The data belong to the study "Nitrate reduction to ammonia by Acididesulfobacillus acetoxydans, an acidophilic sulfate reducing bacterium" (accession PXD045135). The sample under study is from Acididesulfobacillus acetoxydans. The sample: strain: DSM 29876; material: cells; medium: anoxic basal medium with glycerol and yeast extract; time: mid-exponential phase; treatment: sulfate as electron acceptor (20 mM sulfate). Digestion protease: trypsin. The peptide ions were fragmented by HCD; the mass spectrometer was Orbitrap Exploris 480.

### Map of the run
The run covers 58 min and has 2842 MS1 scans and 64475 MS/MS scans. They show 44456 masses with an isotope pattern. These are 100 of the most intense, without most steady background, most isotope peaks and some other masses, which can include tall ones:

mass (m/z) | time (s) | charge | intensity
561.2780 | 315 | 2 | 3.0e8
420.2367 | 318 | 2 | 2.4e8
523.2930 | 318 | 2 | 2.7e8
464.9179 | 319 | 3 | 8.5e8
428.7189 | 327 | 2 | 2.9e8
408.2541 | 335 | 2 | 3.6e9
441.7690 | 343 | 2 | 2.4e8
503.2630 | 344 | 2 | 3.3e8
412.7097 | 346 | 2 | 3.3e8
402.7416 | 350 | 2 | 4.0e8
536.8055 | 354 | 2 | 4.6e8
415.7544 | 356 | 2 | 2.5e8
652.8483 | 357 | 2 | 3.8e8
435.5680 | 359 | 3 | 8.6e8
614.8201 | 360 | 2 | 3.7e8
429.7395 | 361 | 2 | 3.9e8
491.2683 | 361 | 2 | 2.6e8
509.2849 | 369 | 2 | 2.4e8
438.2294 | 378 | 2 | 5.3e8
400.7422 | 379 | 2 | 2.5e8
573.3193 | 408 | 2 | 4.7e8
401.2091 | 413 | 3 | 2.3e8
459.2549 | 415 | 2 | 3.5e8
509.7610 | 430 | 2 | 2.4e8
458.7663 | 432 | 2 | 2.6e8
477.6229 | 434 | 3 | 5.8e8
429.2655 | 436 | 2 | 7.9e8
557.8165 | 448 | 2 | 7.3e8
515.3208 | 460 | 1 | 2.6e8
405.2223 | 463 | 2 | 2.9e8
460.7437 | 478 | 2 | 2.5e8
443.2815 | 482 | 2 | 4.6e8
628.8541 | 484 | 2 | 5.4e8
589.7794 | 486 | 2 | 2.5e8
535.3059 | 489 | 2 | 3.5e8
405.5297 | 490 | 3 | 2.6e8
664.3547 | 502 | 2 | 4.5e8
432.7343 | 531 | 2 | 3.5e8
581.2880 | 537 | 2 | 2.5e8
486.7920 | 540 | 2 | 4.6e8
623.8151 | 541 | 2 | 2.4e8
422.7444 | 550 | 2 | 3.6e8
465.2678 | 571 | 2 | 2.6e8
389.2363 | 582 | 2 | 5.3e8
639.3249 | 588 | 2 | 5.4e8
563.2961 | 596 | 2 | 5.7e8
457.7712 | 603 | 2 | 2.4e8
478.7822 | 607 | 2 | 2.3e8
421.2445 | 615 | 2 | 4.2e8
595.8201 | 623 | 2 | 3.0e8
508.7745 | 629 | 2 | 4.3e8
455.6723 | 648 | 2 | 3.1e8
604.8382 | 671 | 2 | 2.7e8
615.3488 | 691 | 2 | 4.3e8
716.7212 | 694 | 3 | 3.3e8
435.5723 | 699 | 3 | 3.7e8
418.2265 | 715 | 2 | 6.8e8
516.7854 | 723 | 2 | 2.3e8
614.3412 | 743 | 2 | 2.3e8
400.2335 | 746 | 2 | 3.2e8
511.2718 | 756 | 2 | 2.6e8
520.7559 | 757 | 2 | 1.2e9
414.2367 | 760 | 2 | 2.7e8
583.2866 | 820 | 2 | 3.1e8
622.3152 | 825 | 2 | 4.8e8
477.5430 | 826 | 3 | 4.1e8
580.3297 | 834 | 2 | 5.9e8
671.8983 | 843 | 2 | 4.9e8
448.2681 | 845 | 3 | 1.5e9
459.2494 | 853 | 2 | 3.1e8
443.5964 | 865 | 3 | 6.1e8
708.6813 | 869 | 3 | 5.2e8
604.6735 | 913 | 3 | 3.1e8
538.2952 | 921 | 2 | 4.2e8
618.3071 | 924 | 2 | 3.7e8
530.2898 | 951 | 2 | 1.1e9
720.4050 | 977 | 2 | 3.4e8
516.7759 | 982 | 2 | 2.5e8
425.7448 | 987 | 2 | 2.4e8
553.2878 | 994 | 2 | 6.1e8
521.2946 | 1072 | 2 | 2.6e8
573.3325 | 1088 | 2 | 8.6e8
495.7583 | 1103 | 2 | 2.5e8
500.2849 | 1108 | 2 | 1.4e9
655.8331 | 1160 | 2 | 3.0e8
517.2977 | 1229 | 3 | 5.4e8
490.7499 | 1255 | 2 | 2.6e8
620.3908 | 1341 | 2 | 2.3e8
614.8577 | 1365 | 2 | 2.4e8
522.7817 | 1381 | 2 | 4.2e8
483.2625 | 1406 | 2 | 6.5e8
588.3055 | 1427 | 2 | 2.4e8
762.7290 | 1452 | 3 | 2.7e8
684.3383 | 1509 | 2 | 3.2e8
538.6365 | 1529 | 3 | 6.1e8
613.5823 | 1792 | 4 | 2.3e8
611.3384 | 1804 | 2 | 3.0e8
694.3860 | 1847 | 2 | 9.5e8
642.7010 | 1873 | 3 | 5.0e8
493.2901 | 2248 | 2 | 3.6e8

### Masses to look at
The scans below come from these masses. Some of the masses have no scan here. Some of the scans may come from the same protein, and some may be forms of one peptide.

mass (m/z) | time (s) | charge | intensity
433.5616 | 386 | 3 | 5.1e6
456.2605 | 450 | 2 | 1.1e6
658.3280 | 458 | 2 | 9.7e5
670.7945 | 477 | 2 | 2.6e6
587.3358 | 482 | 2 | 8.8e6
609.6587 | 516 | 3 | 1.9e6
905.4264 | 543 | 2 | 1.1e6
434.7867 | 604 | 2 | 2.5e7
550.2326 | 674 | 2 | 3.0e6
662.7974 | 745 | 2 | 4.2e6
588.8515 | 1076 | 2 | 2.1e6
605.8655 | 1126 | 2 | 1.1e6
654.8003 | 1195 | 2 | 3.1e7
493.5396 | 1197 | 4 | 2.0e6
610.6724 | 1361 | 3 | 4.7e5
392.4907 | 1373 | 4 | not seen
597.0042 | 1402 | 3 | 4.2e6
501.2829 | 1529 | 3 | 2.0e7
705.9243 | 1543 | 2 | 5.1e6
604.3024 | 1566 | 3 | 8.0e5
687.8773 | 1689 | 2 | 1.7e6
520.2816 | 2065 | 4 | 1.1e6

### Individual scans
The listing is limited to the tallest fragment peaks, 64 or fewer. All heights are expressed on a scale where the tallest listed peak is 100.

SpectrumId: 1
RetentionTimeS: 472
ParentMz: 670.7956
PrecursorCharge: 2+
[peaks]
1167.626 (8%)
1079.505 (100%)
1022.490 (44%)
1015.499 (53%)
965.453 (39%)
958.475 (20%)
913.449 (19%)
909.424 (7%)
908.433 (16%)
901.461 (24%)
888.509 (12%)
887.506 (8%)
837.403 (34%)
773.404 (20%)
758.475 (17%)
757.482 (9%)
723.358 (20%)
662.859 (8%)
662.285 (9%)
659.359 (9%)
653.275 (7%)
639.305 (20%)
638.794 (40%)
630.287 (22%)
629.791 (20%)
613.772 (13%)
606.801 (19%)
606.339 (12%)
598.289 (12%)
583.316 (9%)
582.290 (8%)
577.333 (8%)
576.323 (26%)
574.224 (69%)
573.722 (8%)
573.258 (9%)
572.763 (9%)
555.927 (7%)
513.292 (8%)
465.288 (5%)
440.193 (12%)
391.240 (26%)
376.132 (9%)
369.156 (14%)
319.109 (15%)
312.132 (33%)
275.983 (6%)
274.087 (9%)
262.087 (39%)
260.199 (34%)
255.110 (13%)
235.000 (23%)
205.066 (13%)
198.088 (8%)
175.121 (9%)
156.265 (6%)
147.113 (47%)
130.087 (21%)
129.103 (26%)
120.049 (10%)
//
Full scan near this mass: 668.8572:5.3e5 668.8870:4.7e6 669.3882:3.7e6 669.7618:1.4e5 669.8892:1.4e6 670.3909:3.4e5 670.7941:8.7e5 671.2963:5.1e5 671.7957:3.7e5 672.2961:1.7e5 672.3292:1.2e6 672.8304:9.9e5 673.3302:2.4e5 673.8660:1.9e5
Matches: {"GGM[Oxidation]GGGANM[Oxidation]GQMLK": "99%"}
Annotated peaks: 1079.505 [y11], 1015.499 [y11-CH4SO], 147.113 [y1], 1022.490 [y10], 638.794 [parent-CH4SO++], 262.087 [b3], 965.453 [y9], 260.199 [y2], 837.403 [y7], 312.132 [b5-CH4SO], 129.103 [y1-H2O], 576.323 [y5], 391.240 [y3], 901.461 [y9-CH4SO], 130.087 [y1-NH3], 723.358 [y6], 773.404 [y7-CH4SO], 908.433 [y8], 319.109 [b4], 369.156 [b6-CH4SO], 205.066 [int(GM[Oxidation])], 255.110 [b4-CH4SO], 613.772 [y12++], 440.193 [b7-CH4SO], 376.132 [b5], 659.359 [y6-CH4SO], 662.285 [parent-NH3++], 198.088 [b3-CH4SO]

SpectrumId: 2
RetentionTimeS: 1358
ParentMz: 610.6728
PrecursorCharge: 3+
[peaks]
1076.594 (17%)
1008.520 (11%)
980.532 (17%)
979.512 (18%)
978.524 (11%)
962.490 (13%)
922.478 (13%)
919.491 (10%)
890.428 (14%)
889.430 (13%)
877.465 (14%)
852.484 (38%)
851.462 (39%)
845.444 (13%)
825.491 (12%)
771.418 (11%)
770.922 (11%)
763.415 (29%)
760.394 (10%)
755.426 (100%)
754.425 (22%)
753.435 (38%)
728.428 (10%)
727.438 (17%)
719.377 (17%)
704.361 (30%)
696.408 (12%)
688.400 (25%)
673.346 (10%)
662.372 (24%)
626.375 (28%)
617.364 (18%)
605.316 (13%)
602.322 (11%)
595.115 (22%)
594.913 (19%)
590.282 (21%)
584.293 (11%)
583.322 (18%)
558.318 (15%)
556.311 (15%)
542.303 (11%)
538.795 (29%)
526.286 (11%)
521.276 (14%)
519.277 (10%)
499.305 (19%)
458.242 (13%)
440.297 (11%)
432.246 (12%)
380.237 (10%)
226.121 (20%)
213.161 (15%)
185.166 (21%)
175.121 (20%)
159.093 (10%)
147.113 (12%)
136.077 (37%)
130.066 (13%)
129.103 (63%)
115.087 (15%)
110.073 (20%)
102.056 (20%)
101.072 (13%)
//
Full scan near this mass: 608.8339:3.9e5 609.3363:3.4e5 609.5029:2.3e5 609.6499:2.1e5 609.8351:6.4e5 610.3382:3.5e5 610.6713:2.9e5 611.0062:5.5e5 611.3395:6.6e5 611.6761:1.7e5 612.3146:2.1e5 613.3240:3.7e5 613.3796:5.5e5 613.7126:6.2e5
Matches: {"TREPVLGVSQTYLNPR": "99%"}
Annotated peaks: 753.435 [b7], 852.484 [b8], 136.077 [imm Y], 763.415 [y6], 662.372 [y5], 102.056 [imm E], 175.121 [y1], 499.305 [y4], 583.322 [b5], 101.072 [imm Q], 696.408 [b6], 771.418 [b14-NH3++], 978.524 [y8], 770.922 [b14-H2O++]

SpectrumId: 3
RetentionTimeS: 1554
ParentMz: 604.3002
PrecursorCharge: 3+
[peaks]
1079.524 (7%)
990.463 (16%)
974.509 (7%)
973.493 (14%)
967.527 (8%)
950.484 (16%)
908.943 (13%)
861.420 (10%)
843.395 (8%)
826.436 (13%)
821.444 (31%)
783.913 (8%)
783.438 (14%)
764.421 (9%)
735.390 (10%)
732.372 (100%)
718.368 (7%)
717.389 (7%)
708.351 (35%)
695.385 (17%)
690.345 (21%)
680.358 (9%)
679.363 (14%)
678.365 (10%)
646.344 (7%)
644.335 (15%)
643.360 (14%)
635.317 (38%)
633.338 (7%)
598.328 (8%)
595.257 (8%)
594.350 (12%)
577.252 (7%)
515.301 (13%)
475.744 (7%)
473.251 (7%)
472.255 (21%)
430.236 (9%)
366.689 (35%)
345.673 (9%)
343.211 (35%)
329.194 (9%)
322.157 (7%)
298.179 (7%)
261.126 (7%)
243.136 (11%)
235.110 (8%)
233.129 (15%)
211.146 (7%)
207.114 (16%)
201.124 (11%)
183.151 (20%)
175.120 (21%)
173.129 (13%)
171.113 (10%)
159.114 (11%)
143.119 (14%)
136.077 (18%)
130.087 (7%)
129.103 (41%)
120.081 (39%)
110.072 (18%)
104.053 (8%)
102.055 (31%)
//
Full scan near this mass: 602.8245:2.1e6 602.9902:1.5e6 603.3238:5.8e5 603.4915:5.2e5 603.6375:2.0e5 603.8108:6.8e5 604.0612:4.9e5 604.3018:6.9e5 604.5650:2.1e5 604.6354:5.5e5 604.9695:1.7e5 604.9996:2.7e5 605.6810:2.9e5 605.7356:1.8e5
Matches: {"PSHWSLIEEPYEPAR": "99%"}
Annotated peaks: 732.372 [y6], 635.317 [y5], 708.351 [b6], 366.689 [y6++], 343.211 [y3], 821.444 [b7], 102.055 [imm E], 472.255 [y4], 690.345 [b6-H2O], 175.120 [y1], 110.072 [imm H], 136.077 [imm Y], 990.463 [y8], 950.484 [b8], 233.129 [int(PY-CO)], 173.129 [int(SL-CO)], 201.124 [int(SL)], 243.136 [int(IE)], 861.420 [y7], 345.673 [b6-H2O++], 680.358 [a6], 595.257 [b5], 843.395 [y7-H2O], 475.744 [b8++], 261.126 [int(PY)], 1079.524 [b9], 322.157 [b3], 577.252 [b5-H2O]

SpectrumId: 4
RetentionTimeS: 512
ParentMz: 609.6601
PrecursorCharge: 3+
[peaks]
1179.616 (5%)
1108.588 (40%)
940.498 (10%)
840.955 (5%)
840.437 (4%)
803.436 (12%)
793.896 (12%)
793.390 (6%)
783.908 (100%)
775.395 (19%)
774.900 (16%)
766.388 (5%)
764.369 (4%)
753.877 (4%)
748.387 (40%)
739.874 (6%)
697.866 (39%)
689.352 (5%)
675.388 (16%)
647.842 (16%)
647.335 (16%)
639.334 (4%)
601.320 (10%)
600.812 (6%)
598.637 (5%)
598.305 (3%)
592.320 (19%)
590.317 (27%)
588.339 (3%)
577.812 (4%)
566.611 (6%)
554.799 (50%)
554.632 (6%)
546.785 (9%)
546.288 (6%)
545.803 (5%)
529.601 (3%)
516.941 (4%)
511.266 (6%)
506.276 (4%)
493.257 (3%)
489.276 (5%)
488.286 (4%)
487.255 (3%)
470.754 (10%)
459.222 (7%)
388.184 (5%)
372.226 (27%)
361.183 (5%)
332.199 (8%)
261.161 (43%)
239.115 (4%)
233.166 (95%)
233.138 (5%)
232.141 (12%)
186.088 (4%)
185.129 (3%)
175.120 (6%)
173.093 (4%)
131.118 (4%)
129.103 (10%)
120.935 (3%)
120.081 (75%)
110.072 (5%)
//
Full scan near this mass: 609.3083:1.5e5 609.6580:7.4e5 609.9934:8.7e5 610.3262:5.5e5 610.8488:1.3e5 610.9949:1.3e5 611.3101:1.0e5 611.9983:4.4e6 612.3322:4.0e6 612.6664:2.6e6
Matches: {"FLATTNAPAHQSVKEGR": "99%"}
Annotated peaks: 783.908 [y15++], 233.166 [a2], 120.081 [imm F], 554.799 [y10++], 261.161 [b2], 1108.588 [y10], 748.387 [y14++], 697.866 [y13++], 590.317 [y11++], 775.395 [y15-NH3++], 774.900 [y15-H2O++], 647.842 [y12++ M+1], 647.335 [y12++], 675.388 [y6], 803.436 [y7], 232.141 [y2], 470.754 [y8++], 940.498 [y8], 332.199 [b3], 739.874 [y14-NH3++], 175.120 [y1], 546.288 [y10-NH3++], 489.276 [y4], 388.184 [int(ATTN)], 361.183 [y3], 110.072 [imm H], 689.352 [y13-NH3++], 1179.616 [y11], 186.088 [int(NA)], 506.276 [y9++], 840.437 [y16++], 173.093 [int(AT)], 588.339 [y5], 185.129 [int(LA)]

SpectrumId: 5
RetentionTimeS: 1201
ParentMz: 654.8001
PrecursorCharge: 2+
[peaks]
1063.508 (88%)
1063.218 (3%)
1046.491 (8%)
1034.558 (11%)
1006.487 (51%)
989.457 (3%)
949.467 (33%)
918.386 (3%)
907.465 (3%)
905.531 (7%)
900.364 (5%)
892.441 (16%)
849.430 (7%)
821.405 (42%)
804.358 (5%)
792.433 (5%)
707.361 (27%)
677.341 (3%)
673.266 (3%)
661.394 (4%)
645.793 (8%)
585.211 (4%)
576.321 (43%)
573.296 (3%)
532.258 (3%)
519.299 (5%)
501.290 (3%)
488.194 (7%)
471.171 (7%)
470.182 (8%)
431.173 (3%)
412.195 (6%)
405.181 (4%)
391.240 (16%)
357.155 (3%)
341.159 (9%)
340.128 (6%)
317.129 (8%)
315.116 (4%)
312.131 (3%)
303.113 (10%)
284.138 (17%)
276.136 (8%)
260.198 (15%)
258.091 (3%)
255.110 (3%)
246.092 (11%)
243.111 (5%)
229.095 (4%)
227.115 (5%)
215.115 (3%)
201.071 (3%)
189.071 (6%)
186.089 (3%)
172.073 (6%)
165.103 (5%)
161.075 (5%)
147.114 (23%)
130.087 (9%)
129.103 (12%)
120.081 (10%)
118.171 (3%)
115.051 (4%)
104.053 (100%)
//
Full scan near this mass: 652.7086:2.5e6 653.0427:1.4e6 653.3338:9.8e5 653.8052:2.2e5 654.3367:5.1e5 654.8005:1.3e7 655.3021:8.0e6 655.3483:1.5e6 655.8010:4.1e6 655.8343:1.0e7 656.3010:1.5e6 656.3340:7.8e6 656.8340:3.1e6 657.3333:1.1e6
Compared with scan 1, this peptide measures about 31.99 Da lighter. The peaks in common include scan 1's y1, y2, y3 and y5.
Matches: {"GGMGGGANMGQMLK": "99%"}
Annotated peaks: 104.053 [imm M], 1063.508 [y11], 1006.487 [y10], 576.321 [y5], 821.405 [y7], 949.467 [y9], 707.361 [y6], 147.114 [y1], 892.441 [y8], 391.240 [y3], 260.198 [y2], 129.103 [y1-H2O], 246.092 [b3], 303.113 [b4], 130.087 [y1-NH3], 470.182 [b7-H2O], 1046.491 [y11-NH3], 645.793 [parent-H2O++], 317.129 [int(ANM)], 488.194 [b7], 189.071 [int(GM)], 172.073 [int(GGG)], 243.111 [int(GAN)], 519.299 [y4], 161.075 [int(GM-CO)], 585.211 [b8-NH3], 115.051 [b2], 989.457 [y10-NH3], 431.173 [int(NMGQ)], 532.258 [y11++], 186.089 [int(AN)], 501.290 [y4-H2O]
Another precursor seems to contribute: FQELMEKISGK/2 at m/z 655.35, with 276.136 [b2], 405.181 [b3], 661.394 [y6], 792.433 [y7], 1034.558 [y9]

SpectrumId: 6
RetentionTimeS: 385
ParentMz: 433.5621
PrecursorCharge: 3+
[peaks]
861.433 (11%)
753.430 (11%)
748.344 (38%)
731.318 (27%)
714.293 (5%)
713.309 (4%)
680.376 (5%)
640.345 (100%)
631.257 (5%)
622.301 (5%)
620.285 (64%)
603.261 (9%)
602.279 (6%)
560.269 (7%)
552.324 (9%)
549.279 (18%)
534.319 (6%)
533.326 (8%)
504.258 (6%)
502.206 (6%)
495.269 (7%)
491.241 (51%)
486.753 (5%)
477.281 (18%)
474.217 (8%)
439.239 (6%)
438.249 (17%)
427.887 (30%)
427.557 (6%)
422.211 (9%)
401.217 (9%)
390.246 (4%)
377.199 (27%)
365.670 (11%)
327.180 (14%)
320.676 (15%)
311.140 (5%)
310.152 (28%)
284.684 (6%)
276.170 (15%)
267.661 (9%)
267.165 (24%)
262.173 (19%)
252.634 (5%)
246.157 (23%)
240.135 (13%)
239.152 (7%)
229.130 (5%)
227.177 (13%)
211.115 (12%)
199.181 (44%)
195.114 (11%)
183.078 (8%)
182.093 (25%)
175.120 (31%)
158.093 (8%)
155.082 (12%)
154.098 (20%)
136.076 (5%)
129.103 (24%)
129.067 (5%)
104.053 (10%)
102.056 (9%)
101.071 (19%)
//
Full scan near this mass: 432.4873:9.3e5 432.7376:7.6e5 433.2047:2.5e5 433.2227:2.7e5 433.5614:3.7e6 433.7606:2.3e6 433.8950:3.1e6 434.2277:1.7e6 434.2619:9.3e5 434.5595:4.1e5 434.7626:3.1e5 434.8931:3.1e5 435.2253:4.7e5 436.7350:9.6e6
Matches: not identified

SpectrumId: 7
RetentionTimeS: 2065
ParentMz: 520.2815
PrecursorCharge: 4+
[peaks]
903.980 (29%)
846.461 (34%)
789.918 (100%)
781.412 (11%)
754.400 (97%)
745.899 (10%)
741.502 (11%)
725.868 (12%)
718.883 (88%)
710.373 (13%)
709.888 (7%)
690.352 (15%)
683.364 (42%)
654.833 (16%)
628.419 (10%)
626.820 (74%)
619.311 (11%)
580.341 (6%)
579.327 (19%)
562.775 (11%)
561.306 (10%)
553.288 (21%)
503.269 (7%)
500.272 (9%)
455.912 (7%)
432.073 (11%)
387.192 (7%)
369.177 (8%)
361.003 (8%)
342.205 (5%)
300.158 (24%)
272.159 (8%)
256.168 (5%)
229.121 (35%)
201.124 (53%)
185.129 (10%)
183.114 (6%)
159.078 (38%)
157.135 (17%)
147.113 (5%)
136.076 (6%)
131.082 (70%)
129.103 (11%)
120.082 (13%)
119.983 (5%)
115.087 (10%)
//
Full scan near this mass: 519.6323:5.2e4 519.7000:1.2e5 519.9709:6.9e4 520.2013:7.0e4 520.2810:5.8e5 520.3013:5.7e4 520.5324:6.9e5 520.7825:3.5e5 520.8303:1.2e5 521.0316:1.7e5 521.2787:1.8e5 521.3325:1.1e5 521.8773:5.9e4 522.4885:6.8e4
Matches: {"SALDLAAALFTARTDREEK": "99%"}
Annotated peaks: 789.918 [y14++], 754.400 [y13++], 718.883 [y12++], 626.820 [y10++], 131.082 [a2], 201.124 [int(LD-CO)], 683.364 [y11++], 159.078 [b2], 229.121 [int(LD)], 846.461 [y15++], 903.980 [y16++], 300.158 [int(ALD)], 553.288 [y9++], 157.135 [int(AL-CO)], 710.373 [y12-NH3++], 120.082 [imm F], 781.412 [y14-NH3++], 129.103 [y1-H2O], 561.306 [y4], 185.129 [int(AL)], 500.272 [b5], 272.159 [b3], 369.177 [b4-H2O], 387.192 [b4], 503.269 [y13+++], 455.912 [y11+++], 147.113 [y1], 256.168 [int(LAA)], 342.205 [int(LDL)]

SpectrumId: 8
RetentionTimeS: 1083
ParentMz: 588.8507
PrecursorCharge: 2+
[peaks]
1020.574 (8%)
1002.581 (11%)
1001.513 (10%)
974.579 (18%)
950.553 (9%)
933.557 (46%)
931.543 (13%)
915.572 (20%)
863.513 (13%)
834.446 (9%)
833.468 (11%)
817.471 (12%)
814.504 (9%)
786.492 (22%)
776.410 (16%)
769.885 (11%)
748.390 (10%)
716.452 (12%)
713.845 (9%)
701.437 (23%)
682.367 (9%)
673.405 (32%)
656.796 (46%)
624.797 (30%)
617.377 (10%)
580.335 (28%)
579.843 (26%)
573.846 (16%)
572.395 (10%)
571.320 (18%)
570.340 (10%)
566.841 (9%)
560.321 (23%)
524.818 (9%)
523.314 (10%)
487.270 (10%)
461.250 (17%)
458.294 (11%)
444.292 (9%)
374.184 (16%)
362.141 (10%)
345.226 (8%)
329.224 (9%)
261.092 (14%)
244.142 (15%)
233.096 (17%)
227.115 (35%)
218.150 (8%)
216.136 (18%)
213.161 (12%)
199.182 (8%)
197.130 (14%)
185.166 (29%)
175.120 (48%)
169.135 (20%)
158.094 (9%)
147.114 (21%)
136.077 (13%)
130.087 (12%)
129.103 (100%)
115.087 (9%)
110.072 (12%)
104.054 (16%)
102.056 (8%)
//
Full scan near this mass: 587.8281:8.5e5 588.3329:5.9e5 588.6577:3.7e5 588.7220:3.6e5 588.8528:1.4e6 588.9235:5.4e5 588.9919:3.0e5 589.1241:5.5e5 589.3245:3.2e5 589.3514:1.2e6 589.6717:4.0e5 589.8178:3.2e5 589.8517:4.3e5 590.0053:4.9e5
Matches: {"SRFILVTGGAR": "99%"}
Annotated peaks: 175.120 [y1], 933.557 [y9], 227.115 [b2-NH3], 673.405 [y7], 580.335 [parent-NH3++], 579.843 [parent-H2O++], 560.321 [y6], 786.492 [y8], 974.579 [a10], 461.250 [y5], 374.184 [b3-NH3], 244.142 [b2], 931.543 [b9], 716.452 [b6], 1002.581 [b10], 617.377 [b5], 487.270 [b4-NH3], 158.094 [y1-NH3]

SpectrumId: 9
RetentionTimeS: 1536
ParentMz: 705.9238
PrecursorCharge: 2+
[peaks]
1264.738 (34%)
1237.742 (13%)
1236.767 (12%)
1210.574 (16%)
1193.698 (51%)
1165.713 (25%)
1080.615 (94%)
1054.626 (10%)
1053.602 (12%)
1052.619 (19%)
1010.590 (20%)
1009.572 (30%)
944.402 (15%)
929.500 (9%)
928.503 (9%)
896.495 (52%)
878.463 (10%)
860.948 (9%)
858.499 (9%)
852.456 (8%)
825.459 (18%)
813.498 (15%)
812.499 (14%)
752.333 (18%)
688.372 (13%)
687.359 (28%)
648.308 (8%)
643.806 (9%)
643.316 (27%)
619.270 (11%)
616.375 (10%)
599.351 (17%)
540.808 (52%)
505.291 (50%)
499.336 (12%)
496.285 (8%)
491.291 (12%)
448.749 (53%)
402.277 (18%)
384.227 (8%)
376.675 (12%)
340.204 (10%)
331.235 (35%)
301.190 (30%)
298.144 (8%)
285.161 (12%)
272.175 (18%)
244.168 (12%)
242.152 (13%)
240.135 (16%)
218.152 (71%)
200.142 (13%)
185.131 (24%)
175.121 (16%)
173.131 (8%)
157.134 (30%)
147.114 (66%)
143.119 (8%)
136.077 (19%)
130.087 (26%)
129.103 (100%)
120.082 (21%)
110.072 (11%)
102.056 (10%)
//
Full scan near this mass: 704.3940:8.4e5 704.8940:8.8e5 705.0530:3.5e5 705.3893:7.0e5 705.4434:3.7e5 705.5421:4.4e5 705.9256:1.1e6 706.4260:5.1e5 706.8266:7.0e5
Matches: {"SLRLEPEALALAK": "99%"}
Annotated peaks: 129.103 [y1-H2O], 1080.615 [b10], 218.152 [y2], 147.114 [y1], 448.749 [b8++], 540.808 [b10++], 896.495 [b8], 1193.698 [b11], 505.291 [b9++], 331.235 [y3], 1264.738 [b12], 1009.572 [b9], 157.134 [int(AL-CO)], 130.087 [y1-NH3], 185.131 [int(AL)], 1052.619 [a10], 402.277 [y4], 825.459 [b7], 599.351 [b5], 812.499 [y8], 200.142 [y2-H2O], 340.204 [b3-NH3], 878.463 [b8-H2O], 102.056 [imm E], 1054.626 [y10], 298.144 [int(PEA)], 496.285 [b9-H2O++], 173.131 [a2]

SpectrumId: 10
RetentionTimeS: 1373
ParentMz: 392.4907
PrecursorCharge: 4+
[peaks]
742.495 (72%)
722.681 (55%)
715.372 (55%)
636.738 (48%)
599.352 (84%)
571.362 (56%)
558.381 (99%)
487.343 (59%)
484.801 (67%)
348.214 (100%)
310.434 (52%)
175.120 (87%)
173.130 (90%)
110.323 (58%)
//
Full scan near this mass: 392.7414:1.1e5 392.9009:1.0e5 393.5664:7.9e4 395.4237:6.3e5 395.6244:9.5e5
Against scan 9, the neutral mass is about 156.10 Da heavier. Shared peaks include scan 9's b5. Moved by the same mass: scan 9's y3 to 487.343 (y4 here), y4 to 558.381 (y5 here).
Matches: {"SLRLEPEALALAKR": "90%"}
Annotated peaks: 558.381 [y5], 173.130 [a2], 175.120 [y1], 599.352 [b5], 742.495 [y7], 484.801 [y9++], 487.343 [y4], 571.362 [a5]

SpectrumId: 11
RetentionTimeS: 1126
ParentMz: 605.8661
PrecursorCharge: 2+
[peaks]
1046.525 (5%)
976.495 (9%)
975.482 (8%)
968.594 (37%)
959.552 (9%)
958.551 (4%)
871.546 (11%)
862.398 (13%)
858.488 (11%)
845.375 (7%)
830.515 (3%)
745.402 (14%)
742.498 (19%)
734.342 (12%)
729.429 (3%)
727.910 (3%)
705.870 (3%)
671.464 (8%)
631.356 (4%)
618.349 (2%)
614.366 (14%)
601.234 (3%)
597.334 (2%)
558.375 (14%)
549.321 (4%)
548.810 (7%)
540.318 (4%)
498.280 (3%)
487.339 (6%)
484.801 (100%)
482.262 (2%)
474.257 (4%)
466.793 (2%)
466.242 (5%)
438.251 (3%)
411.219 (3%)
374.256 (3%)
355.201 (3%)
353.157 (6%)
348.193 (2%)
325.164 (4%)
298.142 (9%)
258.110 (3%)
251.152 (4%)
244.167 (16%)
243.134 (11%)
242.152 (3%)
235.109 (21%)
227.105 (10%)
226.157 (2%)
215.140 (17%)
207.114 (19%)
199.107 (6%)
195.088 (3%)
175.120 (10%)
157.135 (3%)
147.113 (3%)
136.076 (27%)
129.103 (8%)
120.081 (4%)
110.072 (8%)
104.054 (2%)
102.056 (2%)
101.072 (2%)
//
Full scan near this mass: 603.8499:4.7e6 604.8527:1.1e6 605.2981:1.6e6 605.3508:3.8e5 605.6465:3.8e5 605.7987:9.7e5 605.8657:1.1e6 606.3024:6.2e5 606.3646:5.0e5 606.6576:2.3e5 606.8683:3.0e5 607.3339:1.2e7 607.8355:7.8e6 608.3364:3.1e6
Against scan 10, this peptide measures about 356.22 Da lighter. The peaks in common include that scan's y1, y4, y5, y7 and y9++. Shifted by that mass: scan 10's b5 to 243.134 (b2 here).
Matches: {"LEPEALALAKR": "99%"}
Annotated peaks: 484.801 [y9++], 968.594 [y9], 742.498 [y7], 215.140 [a2], 558.375 [y5], 243.134 [b2], 871.546 [y8], 175.120 [y1], 227.105 [int(EP)], 298.142 [int(PEA)], 671.464 [y6], 199.107 [int(EP-CO)], 487.339 [y4], 549.321 [y10++], 540.318 [y10-H2O++], 374.256 [y3], 482.262 [int(PEALA)], 102.056 [imm E]
Another precursor seems to contribute: YAIQEMTEPK/2 at m/z 605.30, with 147.113 [y1], 235.109 [b2], 244.167 [y2], 348.193 [b3], 474.257 [y4], 734.342 [y6], 862.398 [y7], 975.482 [y8], 1046.525 [y9]

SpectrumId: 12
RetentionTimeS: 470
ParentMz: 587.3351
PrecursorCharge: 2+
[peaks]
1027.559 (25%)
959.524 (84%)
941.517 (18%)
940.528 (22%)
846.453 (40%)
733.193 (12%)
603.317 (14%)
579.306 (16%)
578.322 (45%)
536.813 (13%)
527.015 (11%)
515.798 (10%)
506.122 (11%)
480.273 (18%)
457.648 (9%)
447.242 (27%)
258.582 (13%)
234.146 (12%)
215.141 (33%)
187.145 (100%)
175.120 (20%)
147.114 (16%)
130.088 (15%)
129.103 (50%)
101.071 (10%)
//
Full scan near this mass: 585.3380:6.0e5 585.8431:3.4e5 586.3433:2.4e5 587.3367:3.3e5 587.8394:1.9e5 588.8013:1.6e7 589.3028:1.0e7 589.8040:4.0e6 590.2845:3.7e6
Matches: {"TLLSRPNTGSK": "99%"}
Annotated peaks: 187.145 [a2], 959.524 [y9], 129.103 [y1-H2O], 578.322 [parent-H2O++], 846.453 [y8], 215.141 [b2], 1027.559 [b10], 940.528 [b9], 480.273 [y9++], 941.517 [y9-H2O], 147.114 [y1], 130.088 [y1-NH3], 603.317 [y6], 536.813 [y10++], 234.146 [y2]

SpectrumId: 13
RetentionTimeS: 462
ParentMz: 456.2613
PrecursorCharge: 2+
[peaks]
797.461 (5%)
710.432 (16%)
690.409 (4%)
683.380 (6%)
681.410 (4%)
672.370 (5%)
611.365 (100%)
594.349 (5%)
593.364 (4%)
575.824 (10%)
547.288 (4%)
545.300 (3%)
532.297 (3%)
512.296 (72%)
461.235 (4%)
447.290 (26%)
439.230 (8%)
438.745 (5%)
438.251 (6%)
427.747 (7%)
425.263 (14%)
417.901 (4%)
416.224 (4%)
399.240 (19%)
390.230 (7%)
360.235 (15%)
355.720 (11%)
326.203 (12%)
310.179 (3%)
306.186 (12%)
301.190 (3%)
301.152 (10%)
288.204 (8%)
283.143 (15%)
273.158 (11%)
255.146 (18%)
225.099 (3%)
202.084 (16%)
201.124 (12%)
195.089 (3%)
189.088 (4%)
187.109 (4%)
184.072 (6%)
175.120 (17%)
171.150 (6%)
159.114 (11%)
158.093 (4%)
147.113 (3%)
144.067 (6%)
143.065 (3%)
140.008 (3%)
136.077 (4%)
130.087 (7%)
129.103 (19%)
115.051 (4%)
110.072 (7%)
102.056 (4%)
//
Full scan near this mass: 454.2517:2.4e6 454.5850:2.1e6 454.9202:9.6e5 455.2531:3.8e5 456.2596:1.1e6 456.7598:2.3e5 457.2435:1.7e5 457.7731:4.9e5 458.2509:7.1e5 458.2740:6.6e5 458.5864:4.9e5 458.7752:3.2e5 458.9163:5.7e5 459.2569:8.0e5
Matches: {"GGSVVSHLR": "99%"}
Annotated peaks: 611.365 [y5], 512.296 [y4], 399.240 [y7++], 175.120 [y1], 202.084 [b3], 710.432 [y6], 283.143 [b4-H2O], 425.263 [y3], 306.186 [y5++], 273.158 [a4], 355.720 [y6++], 159.114 [int(SV-CO)], 301.152 [b4], 288.204 [y2], 110.072 [imm H], 427.747 [y8++], 390.230 [y7-H2O++], 184.072 [b3-H2O], 797.461 [y7], 187.109 [int(SV)], 158.093 [y1-NH3], 115.051 [b2], 225.099 [int(SH)]

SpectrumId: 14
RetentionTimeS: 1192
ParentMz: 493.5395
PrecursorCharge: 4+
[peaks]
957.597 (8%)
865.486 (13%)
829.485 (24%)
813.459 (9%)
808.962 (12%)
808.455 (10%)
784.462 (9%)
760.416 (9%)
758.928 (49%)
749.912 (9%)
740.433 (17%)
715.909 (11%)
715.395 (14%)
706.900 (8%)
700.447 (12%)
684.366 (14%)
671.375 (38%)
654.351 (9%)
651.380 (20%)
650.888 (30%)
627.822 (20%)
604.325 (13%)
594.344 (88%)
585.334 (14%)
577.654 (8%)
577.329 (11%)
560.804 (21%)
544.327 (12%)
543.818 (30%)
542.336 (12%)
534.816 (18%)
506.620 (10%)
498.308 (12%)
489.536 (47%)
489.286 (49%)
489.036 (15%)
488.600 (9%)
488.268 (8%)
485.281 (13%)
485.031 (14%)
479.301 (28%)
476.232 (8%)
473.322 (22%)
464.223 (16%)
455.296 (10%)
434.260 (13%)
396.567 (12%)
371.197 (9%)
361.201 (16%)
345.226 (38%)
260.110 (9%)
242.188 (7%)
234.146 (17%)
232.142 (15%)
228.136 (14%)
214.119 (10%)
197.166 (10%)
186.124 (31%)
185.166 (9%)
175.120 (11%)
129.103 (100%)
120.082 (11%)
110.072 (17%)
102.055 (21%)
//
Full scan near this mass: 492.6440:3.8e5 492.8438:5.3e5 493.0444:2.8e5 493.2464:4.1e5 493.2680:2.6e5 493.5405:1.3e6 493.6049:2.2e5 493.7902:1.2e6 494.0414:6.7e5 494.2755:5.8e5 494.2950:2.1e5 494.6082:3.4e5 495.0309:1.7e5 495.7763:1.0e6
Matches: {"KINVSELTEKENLKLGR": "99%"}
Annotated peaks: 594.344 [y10++], 758.928 [y13++], 489.286 [parent-NH3++++], 489.536 [parent-NH3++++ M+1], 671.375 [b6], 345.226 [y3], 186.124 [int(NV-CO)], 650.888 [y11++], 543.818 [y9++], 479.301 [y8++], 829.485 [y7], 473.322 [y4], 102.055 [imm E], 627.822 [b11-NH3++], 534.816 [y9-H2O++], 232.142 [y2], 489.036 [parent-H2O++++], 228.136 [int(IN)], 715.395 [y12++], 684.366 [b12-H2O++], 585.334 [y10-H2O++], 434.260 [y11+++], 865.486 [y15++], 700.447 [y6], 396.567 [y10+++], 542.336 [b5], 808.962 [y14++ M+1], 577.329 [y15+++], 175.120 [y1], 214.119 [int(NV)], 455.296 [b4], 808.455 [y14++], 749.912 [b13++], 654.351 [b6-NH3], 784.462 [b7], 706.900 [y12-NH3++], 957.597 [y8], 242.188 [b2]

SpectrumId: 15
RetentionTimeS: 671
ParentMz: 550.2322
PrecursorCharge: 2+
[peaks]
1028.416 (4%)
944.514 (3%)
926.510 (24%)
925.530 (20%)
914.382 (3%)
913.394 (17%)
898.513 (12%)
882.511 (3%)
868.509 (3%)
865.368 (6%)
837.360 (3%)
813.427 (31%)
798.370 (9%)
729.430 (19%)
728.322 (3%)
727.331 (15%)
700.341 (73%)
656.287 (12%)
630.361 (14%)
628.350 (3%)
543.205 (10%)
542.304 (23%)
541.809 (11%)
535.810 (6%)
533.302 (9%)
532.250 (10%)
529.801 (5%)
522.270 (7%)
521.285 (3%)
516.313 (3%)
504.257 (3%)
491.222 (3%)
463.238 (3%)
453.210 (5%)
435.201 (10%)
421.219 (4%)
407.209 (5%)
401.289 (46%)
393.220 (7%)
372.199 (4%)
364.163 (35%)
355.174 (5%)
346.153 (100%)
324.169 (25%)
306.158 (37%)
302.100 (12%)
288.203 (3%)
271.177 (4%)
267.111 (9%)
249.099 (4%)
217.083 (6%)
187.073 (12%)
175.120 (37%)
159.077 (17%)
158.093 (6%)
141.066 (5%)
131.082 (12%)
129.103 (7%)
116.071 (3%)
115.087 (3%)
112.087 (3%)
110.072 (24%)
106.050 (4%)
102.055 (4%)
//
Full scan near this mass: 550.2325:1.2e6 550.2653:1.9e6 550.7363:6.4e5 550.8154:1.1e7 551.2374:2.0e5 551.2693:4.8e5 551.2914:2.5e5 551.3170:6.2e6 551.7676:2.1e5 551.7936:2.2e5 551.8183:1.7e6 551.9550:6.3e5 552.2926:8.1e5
Matches: {"ADDAALSAQES, carrying a sodium ion in place of a proton (+21.982 Da) at an undetermined site": "40%"}
Annotated peaks: 159.077 [a2], 913.394 [y9], 727.331 [y7], 656.287 [y6], 187.073 [b2], 302.100 [b3], 543.205 [y5], 798.370 [y8], 106.050 [y1], 1028.416 [y10]

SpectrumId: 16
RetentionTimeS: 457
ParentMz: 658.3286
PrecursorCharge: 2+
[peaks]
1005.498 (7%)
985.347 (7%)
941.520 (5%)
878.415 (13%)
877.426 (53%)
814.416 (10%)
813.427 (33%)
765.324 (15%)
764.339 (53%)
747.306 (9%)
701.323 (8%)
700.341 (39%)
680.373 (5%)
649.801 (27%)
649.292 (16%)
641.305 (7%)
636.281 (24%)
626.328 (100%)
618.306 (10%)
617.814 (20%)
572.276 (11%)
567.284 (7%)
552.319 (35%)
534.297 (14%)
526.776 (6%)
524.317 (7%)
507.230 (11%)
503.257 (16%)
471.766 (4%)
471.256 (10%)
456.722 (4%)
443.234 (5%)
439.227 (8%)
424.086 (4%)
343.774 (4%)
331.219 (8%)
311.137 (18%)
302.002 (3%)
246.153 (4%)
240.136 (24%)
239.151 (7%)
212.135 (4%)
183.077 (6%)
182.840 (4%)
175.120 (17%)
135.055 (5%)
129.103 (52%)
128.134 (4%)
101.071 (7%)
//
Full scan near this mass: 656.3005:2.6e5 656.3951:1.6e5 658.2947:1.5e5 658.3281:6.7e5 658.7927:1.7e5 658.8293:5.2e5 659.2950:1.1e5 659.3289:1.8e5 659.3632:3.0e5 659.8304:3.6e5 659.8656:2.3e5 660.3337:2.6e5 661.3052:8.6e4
Matches: {"[Gln->pyro-Glu]-QAQKLQENM[Oxidation]AR": "99%"}
Annotated peaks: 626.328 [parent-CH4SO++], 764.339 [y6], 877.426 [y7], 700.341 [y6-CH4SO], 552.319 [b5], 813.427 [y7-CH4SO], 649.801 [parent-NH3++], 636.281 [y5], 311.137 [b3], 175.120 [y1], 503.257 [y8++], 534.297 [b5-H2O], 507.230 [y4], 572.276 [y5-CH4SO], 747.306 [y6-NH3], 439.227 [b4], 101.071 [imm Q], 567.284 [y9++], 1005.498 [y8], 524.317 [a5], 183.077 [b2], 680.373 [b6], 941.520 [y8-CH4SO], 443.234 [y4-CH4SO], 246.153 [y2]

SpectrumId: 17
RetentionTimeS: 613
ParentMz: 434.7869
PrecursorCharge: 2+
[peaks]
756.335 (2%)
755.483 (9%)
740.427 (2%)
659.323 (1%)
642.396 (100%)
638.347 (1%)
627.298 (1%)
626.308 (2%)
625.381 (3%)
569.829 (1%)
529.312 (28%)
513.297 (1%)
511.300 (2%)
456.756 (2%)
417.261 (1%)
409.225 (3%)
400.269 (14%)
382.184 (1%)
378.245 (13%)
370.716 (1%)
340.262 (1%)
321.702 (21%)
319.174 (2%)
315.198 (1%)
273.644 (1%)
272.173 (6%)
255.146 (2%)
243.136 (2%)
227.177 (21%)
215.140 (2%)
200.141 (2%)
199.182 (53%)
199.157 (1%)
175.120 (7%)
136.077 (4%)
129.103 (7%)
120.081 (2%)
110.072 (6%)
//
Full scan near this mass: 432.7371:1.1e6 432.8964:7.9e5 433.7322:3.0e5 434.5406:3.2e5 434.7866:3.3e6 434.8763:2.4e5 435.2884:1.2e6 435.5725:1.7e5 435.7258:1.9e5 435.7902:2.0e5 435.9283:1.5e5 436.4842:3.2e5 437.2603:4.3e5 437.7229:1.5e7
Matches: {"LILEKPR": "99%"}
Annotated peaks: 642.396 [y5], 199.182 [a2], 529.312 [y4], 321.702 [y5++], 227.177 [b2], 400.269 [y3], 378.245 [y6++], 755.483 [y6], 175.120 [y1], 272.173 [y2], 243.136 [int(LE)], 255.146 [y2-NH3], 511.300 [y4-H2O], 215.140 [int(LE-CO)], 340.262 [b3]

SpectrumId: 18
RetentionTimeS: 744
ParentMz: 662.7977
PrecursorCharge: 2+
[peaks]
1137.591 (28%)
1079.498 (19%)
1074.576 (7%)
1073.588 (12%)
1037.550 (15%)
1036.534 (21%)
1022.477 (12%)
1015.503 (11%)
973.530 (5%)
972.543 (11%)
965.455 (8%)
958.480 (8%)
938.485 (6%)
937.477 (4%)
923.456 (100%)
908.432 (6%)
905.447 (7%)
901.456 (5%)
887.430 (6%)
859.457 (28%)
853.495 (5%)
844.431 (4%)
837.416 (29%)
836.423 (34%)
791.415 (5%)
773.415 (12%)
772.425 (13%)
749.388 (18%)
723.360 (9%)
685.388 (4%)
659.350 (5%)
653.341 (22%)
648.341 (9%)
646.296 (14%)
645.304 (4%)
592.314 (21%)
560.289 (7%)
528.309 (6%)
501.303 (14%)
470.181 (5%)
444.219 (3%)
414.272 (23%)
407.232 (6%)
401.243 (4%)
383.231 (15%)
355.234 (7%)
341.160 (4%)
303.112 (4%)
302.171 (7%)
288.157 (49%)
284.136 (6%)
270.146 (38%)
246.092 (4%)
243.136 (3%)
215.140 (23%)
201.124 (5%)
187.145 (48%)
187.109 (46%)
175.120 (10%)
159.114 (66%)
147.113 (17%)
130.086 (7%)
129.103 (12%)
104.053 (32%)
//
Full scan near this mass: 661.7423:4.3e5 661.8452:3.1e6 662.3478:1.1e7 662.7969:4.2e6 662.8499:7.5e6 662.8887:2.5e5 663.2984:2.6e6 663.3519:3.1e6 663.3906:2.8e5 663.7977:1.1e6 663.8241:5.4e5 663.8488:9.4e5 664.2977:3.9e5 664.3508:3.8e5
Compared with scan 1, this peptide measures about 16.00 Da lighter. Shared peaks include scan 1's y1, y6, y8, y9, y10 and y11. Shifted by that mass: scan 1's b3 to 246.092, b4 to 303.112.
Matches: {"GGMGGGANMGQM[Oxidation]LK": "99%"}
Annotated peaks: 104.053 [imm M], 592.314 [y5], 1079.498 [y11], 147.113 [y1], 129.103 [y1-H2O], 1022.477 [y10], 1015.503 [y11-CH4SO], 723.360 [y6], 965.455 [y9], 958.480 [y10-CH4SO], 130.086 [y1-NH3], 908.432 [y8], 407.232 [y3], 470.181 [b7-H2O], 901.456 [y9-CH4SO], 246.092 [b3], 303.112 [b4], 844.431 [y8-CH4SO]
Another precursor seems to contribute: SVTLSSTM[Oxidation]SPAVK/2 at m/z 662.35, with 187.109 [b2], 288.157 [b3], 401.243 [b4], 414.272 [y4], 501.303 [y5], 648.341 [y6], 749.388 [y7], 836.423 [y8], 923.456 [y9], 1036.534 [y10], 1137.591 [y11]

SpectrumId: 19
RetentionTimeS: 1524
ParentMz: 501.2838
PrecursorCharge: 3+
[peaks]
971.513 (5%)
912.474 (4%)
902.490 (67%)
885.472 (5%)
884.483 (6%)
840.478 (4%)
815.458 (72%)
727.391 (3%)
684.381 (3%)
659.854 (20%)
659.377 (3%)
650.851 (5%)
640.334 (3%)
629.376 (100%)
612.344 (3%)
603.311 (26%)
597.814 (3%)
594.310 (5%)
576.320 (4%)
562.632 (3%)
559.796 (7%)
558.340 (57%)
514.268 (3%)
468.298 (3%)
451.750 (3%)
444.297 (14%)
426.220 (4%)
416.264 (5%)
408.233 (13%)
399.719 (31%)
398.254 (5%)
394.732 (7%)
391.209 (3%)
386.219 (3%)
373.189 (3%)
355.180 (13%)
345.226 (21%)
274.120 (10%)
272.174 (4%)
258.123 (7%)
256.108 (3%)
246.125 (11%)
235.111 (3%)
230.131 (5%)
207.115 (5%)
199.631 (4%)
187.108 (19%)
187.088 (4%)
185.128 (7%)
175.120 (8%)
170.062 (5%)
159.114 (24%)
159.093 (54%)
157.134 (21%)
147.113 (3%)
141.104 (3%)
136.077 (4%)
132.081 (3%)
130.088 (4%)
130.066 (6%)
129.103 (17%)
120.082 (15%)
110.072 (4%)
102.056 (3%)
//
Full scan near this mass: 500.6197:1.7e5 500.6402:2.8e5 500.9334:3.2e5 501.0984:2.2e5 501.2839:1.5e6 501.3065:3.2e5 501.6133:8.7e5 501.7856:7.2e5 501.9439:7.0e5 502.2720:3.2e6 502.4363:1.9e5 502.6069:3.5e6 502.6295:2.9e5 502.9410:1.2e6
Matches: {"VAARIMEEASIRR": "90%"}
Annotated peaks: 444.297 [y3], 175.120 [y1], 971.513 [b9], 398.254 [b4], 199.631 [b4++], 386.219 [b7++], 102.056 [imm E]

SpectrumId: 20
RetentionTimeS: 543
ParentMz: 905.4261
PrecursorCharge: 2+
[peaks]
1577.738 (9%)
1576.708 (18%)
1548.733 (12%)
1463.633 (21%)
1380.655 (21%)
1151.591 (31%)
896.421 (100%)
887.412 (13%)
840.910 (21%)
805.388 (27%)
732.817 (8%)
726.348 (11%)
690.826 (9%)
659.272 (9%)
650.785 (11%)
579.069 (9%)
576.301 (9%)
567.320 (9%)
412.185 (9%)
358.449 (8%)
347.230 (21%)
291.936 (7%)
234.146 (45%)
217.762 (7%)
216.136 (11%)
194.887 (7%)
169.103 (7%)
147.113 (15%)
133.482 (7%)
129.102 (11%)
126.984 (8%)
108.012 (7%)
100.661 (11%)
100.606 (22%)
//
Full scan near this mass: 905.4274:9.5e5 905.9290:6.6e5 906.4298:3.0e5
Matches: {"EAGTAGGDGERGGGAGYLSK": "99%"}
Annotated peaks: 896.421 [parent-H2O++], 234.146 [y2], 1151.591 [y12], 805.388 [y18++], 1463.633 [b17], 840.910 [y19++], 347.230 [y3], 1380.655 [y15], 1576.708 [b18], 147.113 [y1], 650.785 [b16++], 129.102 [y1-H2O], 216.136 [y2-H2O], 726.348 [y16++], 567.320 [y5], 659.272 [b8], 576.301 [y12++], 412.185 [b5-H2O], 690.826 [y15++]

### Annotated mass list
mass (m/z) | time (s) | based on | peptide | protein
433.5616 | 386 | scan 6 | no label | -
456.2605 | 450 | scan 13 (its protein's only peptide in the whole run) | GGSVVSHLR | Pyruvate ferredoxin/flavodoxin oxidoreductase (A0A8S0W7U2) (rests on one peptide)
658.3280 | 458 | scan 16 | [Gln->pyro-Glu]-QAQKLQENM[Oxidation]AR | Nucleoid-associated protein DEACI_0491 (A0A8S0XUY3)
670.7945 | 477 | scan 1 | GGM[Oxidation]GGGANM[Oxidation]GQMLK | Nucleoid-associated protein DEACI_0491 (A0A8S0XUY3)
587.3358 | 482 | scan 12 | TLLSRPNTGSK | Adenosylcobinamide kinase (A0A8S0Y384)
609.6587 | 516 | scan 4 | FLATTNAPAHQSVKEGR | Arginine utilization regulatory protein RocR (A0A8S0WWD0)
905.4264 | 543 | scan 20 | EAGTAGGDGERGGGAGYLSK | Arginine utilization regulatory protein RocR (A0A8S0WWD0)
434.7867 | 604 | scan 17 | LILEKPR | rpoZ
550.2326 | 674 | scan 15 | ADDAALSAQES with a sodium ion in place of a proton (+21.982 Da) (unlocalised) (only a guess) | DUF5320 domain-containing protein (A0A8S0WNX9), if the peptide is right
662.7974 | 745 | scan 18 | GGMGGGANMGQM[Oxidation]LK | Nucleoid-associated protein DEACI_0491 (A0A8S0XUY3)
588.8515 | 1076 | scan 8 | SRFILVTGGAR | Adenosylcobinamide kinase (A0A8S0Y384)
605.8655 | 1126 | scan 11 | LEPEALALAKR | DGC (A0A8S0WYJ3)
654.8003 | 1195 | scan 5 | GGMGGGANMGQMLK | Nucleoid-associated protein DEACI_0491 (A0A8S0XUY3)
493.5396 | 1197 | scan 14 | KINVSELTEKENLKLGR | DGC (A0A8S0WYJ3)
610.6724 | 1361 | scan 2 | TREPVLGVSQTYLNPR | Arginine utilization regulatory protein RocR (A0A8S0WWD0)
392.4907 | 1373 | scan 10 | SLRLEPEALALAKR | DGC (A0A8S0WYJ3)
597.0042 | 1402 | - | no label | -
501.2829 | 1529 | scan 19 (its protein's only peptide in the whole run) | VAARIMEEASIRR | Phage integrase family (A0A8S0XWB8) (rests on one peptide)
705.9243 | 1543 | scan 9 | SLRLEPEALALAK | DGC (A0A8S0WYJ3)
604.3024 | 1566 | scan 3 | PSHWSLIEEPYEPAR | Adenosylcobinamide kinase (A0A8S0Y384)
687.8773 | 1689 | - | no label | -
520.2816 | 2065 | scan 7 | SALDLAAALFTARTDREEK | DGC (A0A8S0WYJ3)

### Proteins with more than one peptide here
- Scans 1, 5, 16 and 18: 2 peptides of Nucleoid-associated protein DEACI_0491 (DEACI_0491, A0A8S0XUY3). These scans cover residues 5-29 of its 112 residues.
- Scans 2, 4 and 20: 3 peptides of Arginine utilization regulatory protein RocR (DEACI_0843, A0A8S0WWD0). These scans cover residues 85-100, 299-315 and 418-437 of its 536 residues.
- Scans 3, 8 and 12: 3 peptides of Adenosylcobinamide kinase (DEACI_2454, A0A8S0Y384). These scans cover residues 2-12, 55-69 and 196-206 of its 211 residues.
- Scans 7, 9, 10, 11 and 14: 5 peptides of DGC (DEACI_1462, A0A8S0WYJ3). These scans cover residues 83-132 of its 299 residues.